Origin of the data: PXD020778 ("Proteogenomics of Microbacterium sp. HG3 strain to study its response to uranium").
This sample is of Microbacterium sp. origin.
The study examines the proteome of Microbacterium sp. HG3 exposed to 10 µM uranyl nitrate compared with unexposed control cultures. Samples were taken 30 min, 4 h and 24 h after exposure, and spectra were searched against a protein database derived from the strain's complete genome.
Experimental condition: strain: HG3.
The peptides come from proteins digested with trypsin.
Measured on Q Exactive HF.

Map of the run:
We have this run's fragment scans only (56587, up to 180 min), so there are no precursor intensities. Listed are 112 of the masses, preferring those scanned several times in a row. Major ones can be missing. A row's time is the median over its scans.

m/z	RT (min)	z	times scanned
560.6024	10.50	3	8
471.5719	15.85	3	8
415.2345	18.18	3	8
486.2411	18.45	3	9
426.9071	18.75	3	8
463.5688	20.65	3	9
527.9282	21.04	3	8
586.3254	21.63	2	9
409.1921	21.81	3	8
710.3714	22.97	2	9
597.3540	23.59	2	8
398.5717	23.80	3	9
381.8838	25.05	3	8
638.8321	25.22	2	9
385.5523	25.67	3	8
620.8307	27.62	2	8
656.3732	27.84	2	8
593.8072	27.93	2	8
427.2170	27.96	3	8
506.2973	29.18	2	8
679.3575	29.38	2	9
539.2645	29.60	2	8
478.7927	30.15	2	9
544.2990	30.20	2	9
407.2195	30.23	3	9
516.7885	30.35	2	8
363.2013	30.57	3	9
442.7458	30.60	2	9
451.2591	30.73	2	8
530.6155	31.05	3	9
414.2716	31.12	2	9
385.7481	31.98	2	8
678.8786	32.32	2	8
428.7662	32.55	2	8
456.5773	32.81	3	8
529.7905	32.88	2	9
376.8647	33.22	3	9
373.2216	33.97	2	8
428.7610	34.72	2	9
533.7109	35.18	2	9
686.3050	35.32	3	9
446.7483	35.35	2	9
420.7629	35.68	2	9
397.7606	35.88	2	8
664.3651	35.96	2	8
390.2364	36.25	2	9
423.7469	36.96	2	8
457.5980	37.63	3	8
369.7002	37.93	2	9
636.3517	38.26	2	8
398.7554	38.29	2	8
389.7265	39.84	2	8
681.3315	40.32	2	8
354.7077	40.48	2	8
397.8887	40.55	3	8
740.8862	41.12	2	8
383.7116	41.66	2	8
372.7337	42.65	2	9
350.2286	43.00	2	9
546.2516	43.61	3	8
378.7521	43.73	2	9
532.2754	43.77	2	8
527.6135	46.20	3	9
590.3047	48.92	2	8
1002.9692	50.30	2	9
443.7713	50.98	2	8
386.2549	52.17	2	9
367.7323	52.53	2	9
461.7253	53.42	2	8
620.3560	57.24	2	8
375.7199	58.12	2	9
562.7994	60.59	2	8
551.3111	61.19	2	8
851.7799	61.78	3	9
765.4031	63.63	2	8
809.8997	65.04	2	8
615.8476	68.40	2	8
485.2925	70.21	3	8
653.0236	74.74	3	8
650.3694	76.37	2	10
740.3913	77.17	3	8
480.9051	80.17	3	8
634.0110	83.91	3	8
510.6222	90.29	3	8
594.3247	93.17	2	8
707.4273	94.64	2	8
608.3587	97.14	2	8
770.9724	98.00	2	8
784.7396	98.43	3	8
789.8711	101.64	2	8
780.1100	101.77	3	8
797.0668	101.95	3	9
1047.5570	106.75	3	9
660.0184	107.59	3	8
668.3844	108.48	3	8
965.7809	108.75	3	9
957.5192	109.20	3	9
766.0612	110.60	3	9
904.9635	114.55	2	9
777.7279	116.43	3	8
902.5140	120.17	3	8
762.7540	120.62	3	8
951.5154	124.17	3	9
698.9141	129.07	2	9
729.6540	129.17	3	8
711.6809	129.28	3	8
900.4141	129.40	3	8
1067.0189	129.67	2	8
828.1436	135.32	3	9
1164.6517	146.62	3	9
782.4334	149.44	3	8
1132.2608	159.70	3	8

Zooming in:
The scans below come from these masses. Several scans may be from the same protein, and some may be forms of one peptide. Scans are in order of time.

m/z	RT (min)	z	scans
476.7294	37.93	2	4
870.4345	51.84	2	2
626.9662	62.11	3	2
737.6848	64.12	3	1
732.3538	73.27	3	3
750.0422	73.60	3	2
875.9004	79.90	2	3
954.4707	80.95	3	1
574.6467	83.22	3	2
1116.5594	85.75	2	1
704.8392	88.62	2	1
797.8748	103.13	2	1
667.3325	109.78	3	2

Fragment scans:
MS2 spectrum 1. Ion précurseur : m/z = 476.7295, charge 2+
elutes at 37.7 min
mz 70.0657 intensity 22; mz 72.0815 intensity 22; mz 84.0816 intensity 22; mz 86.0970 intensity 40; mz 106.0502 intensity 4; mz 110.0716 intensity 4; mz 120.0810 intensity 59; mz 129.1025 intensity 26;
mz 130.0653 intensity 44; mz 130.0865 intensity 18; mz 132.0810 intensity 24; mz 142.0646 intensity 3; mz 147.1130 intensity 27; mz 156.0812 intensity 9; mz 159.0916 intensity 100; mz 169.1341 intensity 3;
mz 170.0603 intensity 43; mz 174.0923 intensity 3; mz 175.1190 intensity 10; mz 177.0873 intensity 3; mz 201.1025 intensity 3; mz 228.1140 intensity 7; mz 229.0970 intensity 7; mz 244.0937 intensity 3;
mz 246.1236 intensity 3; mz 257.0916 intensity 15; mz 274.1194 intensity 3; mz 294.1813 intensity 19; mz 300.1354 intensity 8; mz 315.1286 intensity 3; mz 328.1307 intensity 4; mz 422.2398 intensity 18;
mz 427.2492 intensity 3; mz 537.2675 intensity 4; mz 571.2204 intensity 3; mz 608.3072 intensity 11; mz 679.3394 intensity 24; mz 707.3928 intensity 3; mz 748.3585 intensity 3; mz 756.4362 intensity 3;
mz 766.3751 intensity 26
Matched peaks: K-NH3 immonium (84.0816) | F immonium (120.0810) | y(1)-H2O (129.1025) | y(1)-NH3 (130.0865) | y(1) (147.1130) | W immonium (159.0916) | int. ADG (244.0937) | a(2) (246.1236) | b(2) (274.1194) | y(2) (294.1813) | int. AADG (315.1286) | y(4) (422.2398) | y(5) (537.2675) | y(6) (608.3072) | y(7) (679.3394) | y(8)-H2O (748.3585) | y(8) (766.3751)
Peptide call: WSAADGAFK (99%)
Protein: Solute-binding protein (MLI01_00560, A0A4Y4B0A1, Microbacterium maritypicum)

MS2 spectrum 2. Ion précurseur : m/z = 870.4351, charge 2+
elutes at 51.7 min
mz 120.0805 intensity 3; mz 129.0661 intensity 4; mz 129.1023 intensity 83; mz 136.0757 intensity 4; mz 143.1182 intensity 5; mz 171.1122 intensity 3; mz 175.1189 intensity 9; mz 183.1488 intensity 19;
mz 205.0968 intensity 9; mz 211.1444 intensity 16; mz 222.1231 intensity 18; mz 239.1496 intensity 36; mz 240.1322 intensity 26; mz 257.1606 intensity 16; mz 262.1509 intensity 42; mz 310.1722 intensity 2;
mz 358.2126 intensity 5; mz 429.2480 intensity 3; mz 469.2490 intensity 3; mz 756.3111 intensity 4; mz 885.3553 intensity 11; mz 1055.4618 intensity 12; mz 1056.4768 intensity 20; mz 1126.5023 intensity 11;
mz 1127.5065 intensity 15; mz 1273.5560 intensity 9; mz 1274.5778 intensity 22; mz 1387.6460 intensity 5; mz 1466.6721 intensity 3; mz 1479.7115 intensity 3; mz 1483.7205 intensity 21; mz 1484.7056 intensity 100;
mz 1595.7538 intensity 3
Matched peaks: F immonium (120.0805) | Y immonium (136.0757) | y(1) (175.1189) | b(2)-H2O (239.1496) | b(2)-NH3 (240.1322) | b(2) (257.1606) | y(2) (262.1509) | int. PLF (358.2126) | int. PLFA (429.2480) | y(6) (756.3111) | y(7) (885.3553) | y(9) (1055.4618) | y(10) (1126.5023) | y(11) (1273.5560) | y(13)-NH3 (1466.6721) | y(13) (1483.7205)
Peptide call: KQPLFAGIEYSEDSR (99%)
Protein: Probable malate:quinone oxidoreductase (mqo, A0A4Y4B1B1, Microbacterium maritypicum)

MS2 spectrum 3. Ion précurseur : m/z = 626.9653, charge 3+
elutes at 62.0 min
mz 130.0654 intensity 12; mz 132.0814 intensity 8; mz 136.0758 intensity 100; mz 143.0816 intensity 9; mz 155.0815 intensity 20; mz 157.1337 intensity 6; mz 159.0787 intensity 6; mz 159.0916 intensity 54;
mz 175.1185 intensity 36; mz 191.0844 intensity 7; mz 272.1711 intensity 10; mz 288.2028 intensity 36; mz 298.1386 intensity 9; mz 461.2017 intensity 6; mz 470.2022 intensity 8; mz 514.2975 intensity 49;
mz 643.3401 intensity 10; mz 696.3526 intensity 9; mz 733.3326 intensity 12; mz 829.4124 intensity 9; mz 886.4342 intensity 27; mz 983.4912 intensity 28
Matched peaks: Y immonium (136.0758) | int. PG (155.0815) | W immonium (159.0916) | y(1) (175.1185) | y(2) (288.2028) | int. PAE (298.1386) | int. PAEY (461.2017) | int. PGWE (470.2022) | y(4) (514.2975) | y(5) (643.3401) | b(6) (733.3326) | y(6) (829.4124) | y(7) (886.4342) | y(8) (983.4912)
Peptide call: KC[+57.0215]FPAEYPGWEPELR (99%)
Protein: Probable malate:quinone oxidoreductase (mqo, A0A4Y4B1B1, Microbacterium maritypicum)

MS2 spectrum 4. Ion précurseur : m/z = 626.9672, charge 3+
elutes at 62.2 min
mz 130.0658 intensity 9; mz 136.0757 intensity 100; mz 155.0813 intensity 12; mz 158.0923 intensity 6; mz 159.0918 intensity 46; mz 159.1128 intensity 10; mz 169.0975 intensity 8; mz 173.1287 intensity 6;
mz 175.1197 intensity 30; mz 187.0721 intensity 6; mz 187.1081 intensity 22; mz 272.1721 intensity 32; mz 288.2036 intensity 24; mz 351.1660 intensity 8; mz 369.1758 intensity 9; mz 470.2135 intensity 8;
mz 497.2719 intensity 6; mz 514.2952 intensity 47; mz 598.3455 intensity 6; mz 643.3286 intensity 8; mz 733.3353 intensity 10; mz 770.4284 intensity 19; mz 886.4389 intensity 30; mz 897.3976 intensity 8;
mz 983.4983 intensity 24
Same precursor as scan 3 and at about the same time. The peaks in common include scan 3's b(6), y(1), y(2), y(4), y(7) and y(8).
Matched peaks: Y immonium (136.0757) | int. PG (155.0813) | y(1)-NH3 (158.0923) | W immonium (159.0918) | int. PA (169.0975) | y(1) (175.1197) | y(2) (288.2036) | y(4)-NH3 (497.2719) | y(4) (514.2952) | b(6) (733.3353) | y(7) (886.4389) | y(8) (983.4983)
Peptide call: KC[+57.0215]FPAEYPGWEPELR (99%)
Protein: Probable malate:quinone oxidoreductase (mqo, A0A4Y4B1B1, Microbacterium maritypicum)

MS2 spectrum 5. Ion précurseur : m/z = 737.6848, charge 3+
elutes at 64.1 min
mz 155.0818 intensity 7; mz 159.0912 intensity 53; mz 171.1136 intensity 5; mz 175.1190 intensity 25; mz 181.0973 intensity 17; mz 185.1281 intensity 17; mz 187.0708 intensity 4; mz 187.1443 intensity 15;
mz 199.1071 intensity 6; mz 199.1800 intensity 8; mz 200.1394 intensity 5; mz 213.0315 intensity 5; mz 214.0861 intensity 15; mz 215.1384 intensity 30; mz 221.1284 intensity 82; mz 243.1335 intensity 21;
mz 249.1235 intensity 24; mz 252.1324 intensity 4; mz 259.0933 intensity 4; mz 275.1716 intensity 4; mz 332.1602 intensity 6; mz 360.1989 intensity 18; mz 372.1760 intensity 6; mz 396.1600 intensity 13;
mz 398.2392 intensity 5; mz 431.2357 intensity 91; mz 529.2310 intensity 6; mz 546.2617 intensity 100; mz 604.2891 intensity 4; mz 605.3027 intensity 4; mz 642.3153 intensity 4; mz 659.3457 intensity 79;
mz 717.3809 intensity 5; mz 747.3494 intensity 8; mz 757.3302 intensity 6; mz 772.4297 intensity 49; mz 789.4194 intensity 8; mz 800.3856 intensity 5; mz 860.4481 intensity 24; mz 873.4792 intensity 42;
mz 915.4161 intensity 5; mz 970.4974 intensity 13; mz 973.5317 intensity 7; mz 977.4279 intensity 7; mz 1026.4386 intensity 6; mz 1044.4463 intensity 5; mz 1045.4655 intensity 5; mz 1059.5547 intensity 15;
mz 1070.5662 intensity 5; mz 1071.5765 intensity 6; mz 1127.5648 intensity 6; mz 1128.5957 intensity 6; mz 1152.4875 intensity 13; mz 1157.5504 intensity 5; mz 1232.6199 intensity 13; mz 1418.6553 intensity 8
Matched peaks: W immonium (159.0912) | int. PT-CO (171.1136) | y(1) (175.1190) | int. PT-H2O (181.0973) | int. DA (187.0708) | int. TL-CO (187.1443) | int. PT (199.1071) | int. AK (200.1394) | int. TL (215.1384) | a(2) (221.1284) | b(2) (249.1235) | b(3)-CH4SO (332.1602) | y(3) (360.1989) | b(3) (396.1600) | int. PTAK (398.2392) | y(4) (431.2357) | y(5)-NH3 (529.2310) | y(5) (546.2617) | y(6)-NH3 (642.3153) | y(6) (659.3457) | y(7) (772.4297) | y(14)-H2O++ (800.3856) | y(8) (873.4792) | y(9) (1059.5547) | b(10) (1152.4875) | y(10)-NH3 (1157.5504) | y(12) (1418.6553)
Peptide call: TFM[+15.9949]PTAKDEDWTLIDAGQR (99%)
Protein: Probable malate:quinone oxidoreductase (mqo, A0A4Y4B1B1, Microbacterium maritypicum)

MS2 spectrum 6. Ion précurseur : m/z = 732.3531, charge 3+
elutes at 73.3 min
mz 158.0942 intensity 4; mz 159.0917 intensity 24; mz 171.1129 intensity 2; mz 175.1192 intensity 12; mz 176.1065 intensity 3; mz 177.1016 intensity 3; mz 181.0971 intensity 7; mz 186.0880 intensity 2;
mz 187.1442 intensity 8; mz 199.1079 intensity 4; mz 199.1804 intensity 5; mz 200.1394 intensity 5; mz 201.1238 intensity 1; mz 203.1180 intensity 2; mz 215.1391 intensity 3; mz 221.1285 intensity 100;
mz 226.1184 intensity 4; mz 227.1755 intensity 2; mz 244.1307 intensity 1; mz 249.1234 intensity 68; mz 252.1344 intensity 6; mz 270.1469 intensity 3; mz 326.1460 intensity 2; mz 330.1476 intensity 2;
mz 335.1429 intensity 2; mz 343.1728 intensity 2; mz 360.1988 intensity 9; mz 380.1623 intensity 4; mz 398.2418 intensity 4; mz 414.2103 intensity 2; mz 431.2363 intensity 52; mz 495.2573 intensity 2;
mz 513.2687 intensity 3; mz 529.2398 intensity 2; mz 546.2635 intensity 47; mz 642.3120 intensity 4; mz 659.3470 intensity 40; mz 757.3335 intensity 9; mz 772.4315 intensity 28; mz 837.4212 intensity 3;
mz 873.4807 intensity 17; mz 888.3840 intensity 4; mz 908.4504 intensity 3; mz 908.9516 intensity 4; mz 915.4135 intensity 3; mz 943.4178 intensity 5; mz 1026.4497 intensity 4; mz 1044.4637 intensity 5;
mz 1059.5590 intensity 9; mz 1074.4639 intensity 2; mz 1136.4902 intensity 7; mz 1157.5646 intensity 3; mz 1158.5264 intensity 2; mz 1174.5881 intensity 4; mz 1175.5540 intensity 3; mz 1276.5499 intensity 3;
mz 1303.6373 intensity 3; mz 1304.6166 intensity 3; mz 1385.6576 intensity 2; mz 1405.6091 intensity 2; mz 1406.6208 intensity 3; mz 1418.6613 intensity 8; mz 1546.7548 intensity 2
Relative to scan 5, the neutral mass is about 16.00 Da lighter. Recurring here: that scan's y(3), y(4), y(5), y(6), y(7), y(8), y(9) and y(12). Moved by the same mass: that scan's b(3) to 380.1623, b(10) to 1136.4902.
Matched peaks: y(1)-NH3 (158.0942) | W immonium (159.0917) | int. PT-CO (171.1129) | y(1) (175.1192) | int. PT-H2O (181.0971) | int. GQ (186.0880) | int. TL-CO (187.1442) | int. PT (199.1079) | int. LI-CO (199.1804) | int. AK (200.1394) | int. TL (215.1391) | a(2) (221.1285) | int. LI (227.1755) | int. KD (244.1307) | b(2) (249.1234) | int. PTA-H2O (252.1344) | int. PTA (270.1469) | int. MPT (330.1476) | y(3)-NH3 (343.1728) | y(3) (360.1988) | b(3) (380.1623) | int. PTAK (398.2418) | y(4)-NH3 (414.2103) | y(4) (431.2363) | int. PTAKD (513.2687) | y(5)-NH3 (529.2398) | y(5) (546.2635) | int. PTAKDE (642.3120) | y(6) (659.3470) | y(7) (772.4315) | y(8) (873.4807) | y(16)++ (908.4504) | y(16)++ M+1 (908.9516) | y(9) (1059.5590) | b(10) (1136.4902) | y(10)-NH3 (1157.5646) | y(10) (1174.5881) | y(11) (1303.6373) | b(12)-H2O (1405.6091) | b(12)-H2O M+1 (1406.6208) | y(12) (1418.6613) | y(13) (1546.7548)
Peptide call: TFMPTAKDEDWTLIDAGQR (99%)
Protein: Probable malate:quinone oxidoreductase (mqo, A0A4Y4B1B1, Microbacterium maritypicum)

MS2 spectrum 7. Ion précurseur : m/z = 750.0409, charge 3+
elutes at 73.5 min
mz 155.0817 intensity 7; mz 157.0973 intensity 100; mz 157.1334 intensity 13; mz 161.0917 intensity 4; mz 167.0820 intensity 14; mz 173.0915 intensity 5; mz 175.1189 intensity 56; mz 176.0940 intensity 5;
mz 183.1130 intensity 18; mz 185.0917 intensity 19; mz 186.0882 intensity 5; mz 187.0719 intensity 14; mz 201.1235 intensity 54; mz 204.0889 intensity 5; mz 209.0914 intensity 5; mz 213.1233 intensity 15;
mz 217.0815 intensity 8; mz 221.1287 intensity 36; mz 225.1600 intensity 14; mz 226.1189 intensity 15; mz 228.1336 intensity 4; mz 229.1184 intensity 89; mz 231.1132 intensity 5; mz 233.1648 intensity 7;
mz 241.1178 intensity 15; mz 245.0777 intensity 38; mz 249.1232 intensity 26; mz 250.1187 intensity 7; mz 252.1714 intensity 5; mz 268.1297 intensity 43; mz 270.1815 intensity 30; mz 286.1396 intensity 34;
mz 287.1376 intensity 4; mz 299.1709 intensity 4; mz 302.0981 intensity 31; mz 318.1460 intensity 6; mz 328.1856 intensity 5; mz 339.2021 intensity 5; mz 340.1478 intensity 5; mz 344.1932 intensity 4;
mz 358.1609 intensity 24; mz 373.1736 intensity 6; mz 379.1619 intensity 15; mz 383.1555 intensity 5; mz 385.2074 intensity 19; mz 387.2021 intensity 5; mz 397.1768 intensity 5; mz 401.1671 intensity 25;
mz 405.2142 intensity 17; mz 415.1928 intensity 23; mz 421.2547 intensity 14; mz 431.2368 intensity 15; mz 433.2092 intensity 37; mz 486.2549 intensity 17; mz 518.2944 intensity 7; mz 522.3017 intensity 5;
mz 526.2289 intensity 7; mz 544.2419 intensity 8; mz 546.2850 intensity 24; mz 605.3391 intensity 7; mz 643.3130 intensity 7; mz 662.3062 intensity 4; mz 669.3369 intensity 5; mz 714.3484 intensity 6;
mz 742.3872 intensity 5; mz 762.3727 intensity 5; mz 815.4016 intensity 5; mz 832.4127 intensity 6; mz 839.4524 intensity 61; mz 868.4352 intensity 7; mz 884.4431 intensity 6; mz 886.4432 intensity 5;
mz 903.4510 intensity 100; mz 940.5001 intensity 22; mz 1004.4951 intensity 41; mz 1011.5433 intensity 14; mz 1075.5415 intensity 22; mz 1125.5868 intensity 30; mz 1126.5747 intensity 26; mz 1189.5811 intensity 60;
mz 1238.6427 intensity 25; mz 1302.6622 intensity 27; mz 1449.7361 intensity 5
Matched peaks: b(2) (157.0973) | y(1) (175.1189) | b(3)-H2O (252.1714) | int. PST-H2O (268.1297) | b(3) (270.1815) | int. PST (286.1396) | int. NAT (287.1376) | int. INA (299.1709) | int. VLD (328.1856) | int. LDE-H2O (340.1478) | int. LDE (358.1609) | b(4) (385.2074) | y(3) (421.2547) | int. PSTF (433.2092) | y(4) (522.3017) | y(5)-CH4SO (605.3391) | y(11)-NH3++ (643.3130) | y(5) (669.3369) | y(7)-CH4SO (839.4524) | y(7) (903.4510) | y(8)-CH4SO (940.5001) | y(8) (1004.4951) | y(9)-CH4SO (1011.5433) | y(9) (1075.5415) | y(10)-CH4SO (1125.5868) | y(10) (1189.5811) | y(11) (1302.6622) | y(12) (1449.7361)
Peptide call: GVLDEPSTFINATPHM[+15.9949]TFVR (99%)
Protein: a variant or close relative of Probable malate:quinone oxidoreductase (mqo, A0A4Y4B1B1, Microbacterium maritypicum)

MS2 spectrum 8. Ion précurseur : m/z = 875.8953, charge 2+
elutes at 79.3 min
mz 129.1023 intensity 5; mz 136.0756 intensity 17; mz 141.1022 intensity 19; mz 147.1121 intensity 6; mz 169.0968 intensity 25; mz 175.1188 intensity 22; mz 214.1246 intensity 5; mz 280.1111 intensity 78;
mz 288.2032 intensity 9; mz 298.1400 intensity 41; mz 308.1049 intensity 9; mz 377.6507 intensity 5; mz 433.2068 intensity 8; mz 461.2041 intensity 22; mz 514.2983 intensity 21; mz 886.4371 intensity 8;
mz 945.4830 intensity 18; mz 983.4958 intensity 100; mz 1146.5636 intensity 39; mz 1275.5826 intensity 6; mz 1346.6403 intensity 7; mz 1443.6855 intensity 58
Against scan 3, the neutral mass is about 128.10 Da lighter. Recurring here: scan 3's y(1), y(2), y(4), y(7) and y(8).
Matched peaks: Y immonium (136.0756) | int. PA-CO (141.1022) | int. PA (169.0968) | y(1) (175.1188) | a(2) (280.1111) | y(2) (288.2032) | int. PAE (298.1400) | b(2) (308.1049) | int. PAEY (461.2041) | y(4) (514.2983) | y(7) (886.4371) | y(8) (983.4958) | y(9) (1146.5636) | y(10) (1275.5826) | y(11) (1346.6403) | y(12) (1443.6855)
Peptide call: C[+57.0215]FPAEYPGWEPELR (99%)
Protein: Probable malate:quinone oxidoreductase (mqo, A0A4Y4B1B1, Microbacterium maritypicum)

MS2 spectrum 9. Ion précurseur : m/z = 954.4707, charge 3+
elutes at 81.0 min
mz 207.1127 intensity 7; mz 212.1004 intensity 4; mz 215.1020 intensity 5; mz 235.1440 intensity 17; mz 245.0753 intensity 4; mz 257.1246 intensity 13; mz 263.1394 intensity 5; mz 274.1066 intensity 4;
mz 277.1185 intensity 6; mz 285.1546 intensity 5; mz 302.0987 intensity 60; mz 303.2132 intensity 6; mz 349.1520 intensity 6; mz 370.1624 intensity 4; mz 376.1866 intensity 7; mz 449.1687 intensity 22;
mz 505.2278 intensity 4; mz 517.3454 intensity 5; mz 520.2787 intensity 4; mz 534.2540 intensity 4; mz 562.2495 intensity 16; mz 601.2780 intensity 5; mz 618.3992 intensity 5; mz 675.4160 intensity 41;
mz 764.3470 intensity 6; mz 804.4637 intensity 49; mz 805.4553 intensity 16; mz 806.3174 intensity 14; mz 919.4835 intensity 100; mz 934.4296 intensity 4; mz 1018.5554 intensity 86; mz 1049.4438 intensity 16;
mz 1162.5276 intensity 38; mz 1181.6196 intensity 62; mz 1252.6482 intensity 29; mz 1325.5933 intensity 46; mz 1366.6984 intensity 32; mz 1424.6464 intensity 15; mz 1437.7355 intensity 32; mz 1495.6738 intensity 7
Matched peaks: int. VD (215.1020) | int. YV-CO (235.1440) | int. DE (245.0753) | int. ANA (257.1246) | int. YV (263.1394) | a(3) (274.1066) | int. EF (277.1185) | int. VAN (285.1546) | b(3) (302.0987) | y(2) (303.2132) | int. NAY (349.1520) | int. FLD (376.1866) | b(4) (449.1687) | int. EFLD (505.2278) | y(4) (517.3454) | int. KDLY (520.2787) | a(5) (534.2540) | b(5) (562.2495) | y(5) (618.3992) | y(6) (675.4160) | y(7) (804.4637) | b(7) (806.3174) | y(8) (919.4835) | b(8) (934.4296) | y(9) (1018.5554) | b(9) (1049.4438) | b(10) (1162.5276) | y(10) (1181.6196) | y(11) (1252.6482) | b(11) (1325.5933) | y(12) (1366.6984) | b(12) (1424.6464) | y(13) (1437.7355) | b(13) (1495.6738)
Peptide call: DGEFLDEKDLYVANAYVDEGTTLKR (99%)
Protein: 50S ribosomal protein L22 (rplV, A0ACD4B4S6, Microbacterium maritypicum)

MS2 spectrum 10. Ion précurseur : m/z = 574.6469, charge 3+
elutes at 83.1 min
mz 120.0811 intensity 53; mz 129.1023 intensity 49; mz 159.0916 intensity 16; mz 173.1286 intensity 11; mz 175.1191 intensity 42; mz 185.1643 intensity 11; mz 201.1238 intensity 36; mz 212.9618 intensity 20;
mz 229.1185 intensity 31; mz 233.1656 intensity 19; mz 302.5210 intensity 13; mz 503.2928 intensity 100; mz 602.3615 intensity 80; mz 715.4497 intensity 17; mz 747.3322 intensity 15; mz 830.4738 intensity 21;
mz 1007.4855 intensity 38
Matched peaks: F immonium (120.0811) | int. VT-CO (173.1286) | y(1) (175.1191) | int. VT (201.1238) | int. LD (229.1185) | a(2) (233.1656) | y(4) (503.2928) | y(5) (602.3615) | y(6) (715.4497) | y(7) (830.4738) | b(9) (1007.4855)
Peptide call: FLKN[+0.9840]GSMLDIVTQVR (90%)
Protein: Probable malate:quinone oxidoreductase (mqo, A0A4Y4B1B1, Microbacterium maritypicum)

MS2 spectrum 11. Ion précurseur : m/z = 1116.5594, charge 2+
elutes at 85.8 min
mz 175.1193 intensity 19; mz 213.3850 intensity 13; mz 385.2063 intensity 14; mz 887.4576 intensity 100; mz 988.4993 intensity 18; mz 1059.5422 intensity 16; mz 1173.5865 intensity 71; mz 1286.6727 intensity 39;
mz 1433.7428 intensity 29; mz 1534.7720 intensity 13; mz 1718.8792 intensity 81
Relative to scan 7, this peptide measures about 16.00 Da lighter. Shared peaks include that scan's b(4) and y(1). Shifted by that mass: scan 7's y(7) to 887.4576, y(8) to 988.4993, y(11) to 1286.6727, y(12) to 1433.7428.
Matched peaks: y(1) (175.1193) | b(4) (385.2063) | y(7) (887.4576) | y(8) (988.4993) | b(10) (1059.5422) | b(11) (1173.5865) | y(11) (1286.6727) | y(12) (1433.7428) | y(13) (1534.7720) | y(15) (1718.8792)
Peptide call: GVLDEPSTFINATPHMTFVR (99%)
Protein: a variant or close relative of Probable malate:quinone oxidoreductase (mqo, A0A4Y4B1B1, Microbacterium maritypicum)

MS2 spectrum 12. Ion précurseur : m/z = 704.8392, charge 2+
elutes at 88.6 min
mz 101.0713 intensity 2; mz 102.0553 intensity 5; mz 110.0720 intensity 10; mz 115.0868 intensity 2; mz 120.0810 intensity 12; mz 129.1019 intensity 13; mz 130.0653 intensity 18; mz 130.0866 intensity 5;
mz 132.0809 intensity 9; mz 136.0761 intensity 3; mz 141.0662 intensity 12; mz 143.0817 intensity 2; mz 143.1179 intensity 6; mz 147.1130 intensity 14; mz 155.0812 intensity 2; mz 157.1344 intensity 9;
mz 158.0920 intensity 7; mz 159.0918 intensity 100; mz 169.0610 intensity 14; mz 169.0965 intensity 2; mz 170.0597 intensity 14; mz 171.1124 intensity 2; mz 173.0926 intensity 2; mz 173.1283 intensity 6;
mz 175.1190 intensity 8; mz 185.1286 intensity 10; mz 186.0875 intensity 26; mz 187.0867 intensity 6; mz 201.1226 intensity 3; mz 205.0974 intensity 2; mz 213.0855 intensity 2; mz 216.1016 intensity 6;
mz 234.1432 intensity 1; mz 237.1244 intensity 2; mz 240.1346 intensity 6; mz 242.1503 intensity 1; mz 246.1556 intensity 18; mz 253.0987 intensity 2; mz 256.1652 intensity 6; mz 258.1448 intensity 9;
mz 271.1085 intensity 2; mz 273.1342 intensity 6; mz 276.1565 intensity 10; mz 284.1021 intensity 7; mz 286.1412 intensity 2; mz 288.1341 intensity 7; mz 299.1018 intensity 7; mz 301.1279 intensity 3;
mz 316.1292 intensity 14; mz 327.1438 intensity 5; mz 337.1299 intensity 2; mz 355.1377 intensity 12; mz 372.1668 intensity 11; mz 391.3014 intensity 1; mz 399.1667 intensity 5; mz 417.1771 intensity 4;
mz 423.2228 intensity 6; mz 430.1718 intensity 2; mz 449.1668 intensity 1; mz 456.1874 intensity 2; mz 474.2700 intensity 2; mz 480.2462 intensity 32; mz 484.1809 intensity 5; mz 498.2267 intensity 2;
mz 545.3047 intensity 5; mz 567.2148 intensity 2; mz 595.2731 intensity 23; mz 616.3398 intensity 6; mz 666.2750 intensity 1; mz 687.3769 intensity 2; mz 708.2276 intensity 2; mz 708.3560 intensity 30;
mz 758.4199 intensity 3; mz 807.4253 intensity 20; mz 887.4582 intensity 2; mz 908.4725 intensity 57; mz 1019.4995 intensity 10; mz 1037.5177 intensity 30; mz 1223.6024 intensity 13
Matched peaks: E immonium (102.0553) | F immonium (120.0810) | y(1)-H2O (129.1019) | y(1)-NH3 (130.0866) | y(1) (147.1130) | a(2) (158.0920) | W immonium (159.0918) | b(2)-NH3 (169.0610) | int. TV-CO (173.1283) | b(2) (186.0875) | int. TV (201.1226) | int. GF (205.0974) | y(2)-H2O (258.1448) | int. NW-CO (273.1342) | y(2) (276.1565) | int. IDG (286.1412) | int. WE-CO (288.1341) | int. NW (301.1279) | int. WE (316.1292) | b(3)-NH3 (355.1377) | b(3) (372.1668) | int. WET-H2O (399.1667) | int. WET (417.1771) | y(3) (423.2228) | int. NWE (430.1718) | int. DGFE (449.1668) | y(4) (480.2462) | b(4)-NH3 (484.1809) | y(5) (595.2731) | y(6) (708.3560) | y(7) (807.4253) | y(8) (908.4725) | y(9)-H2O (1019.4995) | y(9) (1037.5177) | y(10) (1223.6024)
Peptide call: ANWETVIDGFEK (99%)
Protein: Solute-binding protein (MLI01_00560, A0A4Y4B0A1, Microbacterium maritypicum)

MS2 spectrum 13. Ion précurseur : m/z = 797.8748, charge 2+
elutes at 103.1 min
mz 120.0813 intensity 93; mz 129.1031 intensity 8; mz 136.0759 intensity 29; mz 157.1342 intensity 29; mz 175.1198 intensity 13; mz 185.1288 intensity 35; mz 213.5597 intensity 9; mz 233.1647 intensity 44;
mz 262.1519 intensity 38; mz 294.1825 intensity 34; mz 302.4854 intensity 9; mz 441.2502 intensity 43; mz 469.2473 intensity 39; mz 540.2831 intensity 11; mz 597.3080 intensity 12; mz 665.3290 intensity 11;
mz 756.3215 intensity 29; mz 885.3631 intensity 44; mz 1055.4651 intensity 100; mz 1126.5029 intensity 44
Against scan 2, this peptide measures about 145.12 Da lighter. Shared peaks include that scan's y(1), y(2), y(6), y(7), y(9) and y(10).
Matched peaks: F immonium (120.0813) | Y immonium (136.0759) | y(1) (175.1198) | y(2) (262.1519) | a(3) (294.1825) | a(4) (441.2502) | b(4) (469.2473) | b(5) (540.2831) | b(6) (597.3080) | y(6) (756.3215) | y(7) (885.3631) | y(9) (1055.4651) | y(10) (1126.5029)
Peptide call: [-17.0265]-QPLFAGIEYSEDSR (99%)
Protein: Probable malate:quinone oxidoreductase (mqo, A0A4Y4B1B1, Microbacterium maritypicum)

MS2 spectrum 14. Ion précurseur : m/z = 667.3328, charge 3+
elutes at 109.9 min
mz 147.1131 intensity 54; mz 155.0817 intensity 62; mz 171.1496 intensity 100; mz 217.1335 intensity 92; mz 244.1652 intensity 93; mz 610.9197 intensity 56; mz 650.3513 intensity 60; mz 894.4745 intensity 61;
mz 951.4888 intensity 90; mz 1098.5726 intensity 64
Matched peaks: y(1) (147.1131) | int. GP (155.0817) | a(2) (171.1496) | y(2) (244.1652) | y(6) (650.3513) | y(8) (894.4745) | y(9) (951.4888) | y(10) (1098.5726)
Peptide call: VVDGEASLMFGPFATFSPK (90%)
Protein: Probable malate:quinone oxidoreductase (mqo, A0A4Y4B1B1, Microbacterium maritypicum)

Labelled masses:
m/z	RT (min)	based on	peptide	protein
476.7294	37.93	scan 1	WSAADGAFK	Solute-binding protein (A0A4Y4B0A1)
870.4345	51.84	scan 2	KQPLFAGIEYSEDSR	mqo
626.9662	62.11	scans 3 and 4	KC[+57.0215]FPAEYPGWEPELR	mqo
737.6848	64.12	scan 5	TFM[+15.9949]PTAKDEDWTLIDAGQR	mqo
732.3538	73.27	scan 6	TFMPTAKDEDWTLIDAGQR	mqo
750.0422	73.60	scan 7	GVLDEPSTFINATPHM[+15.9949]TFVR	a variant or close relative of mqo
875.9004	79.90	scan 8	C[+57.0215]FPAEYPGWEPELR	mqo
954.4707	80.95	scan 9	DGEFLDEKDLYVANAYVDEGTTLKR	rplV
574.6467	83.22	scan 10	FLKN[+0.9840]GSMLDIVTQVR	mqo
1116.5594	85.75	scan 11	GVLDEPSTFINATPHMTFVR	a variant or close relative of mqo
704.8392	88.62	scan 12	ANWETVIDGFEK	Solute-binding protein (A0A4Y4B0A1)
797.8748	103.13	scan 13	[-17.0265]-QPLFAGIEYSEDSR	mqo
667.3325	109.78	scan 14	VVDGEASLMFGPFATFSPK	mqo

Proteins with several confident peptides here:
- Scans 1 and 12: 2 peptides of Solute-binding protein (MLI01_00560, A0A4Y4B0A1, Microbacterium maritypicum). These scans cover residues 54-65 and 381-389 of its 414 residues.
- Scans 2, 3, 4, 5, 6, 7, 8, 10, 11, 13 and 14: 8 peptides of Probable malate:quinone oxidoreductase (mqo, A0A4Y4B1B1, Microbacterium maritypicum) or of its close relatives.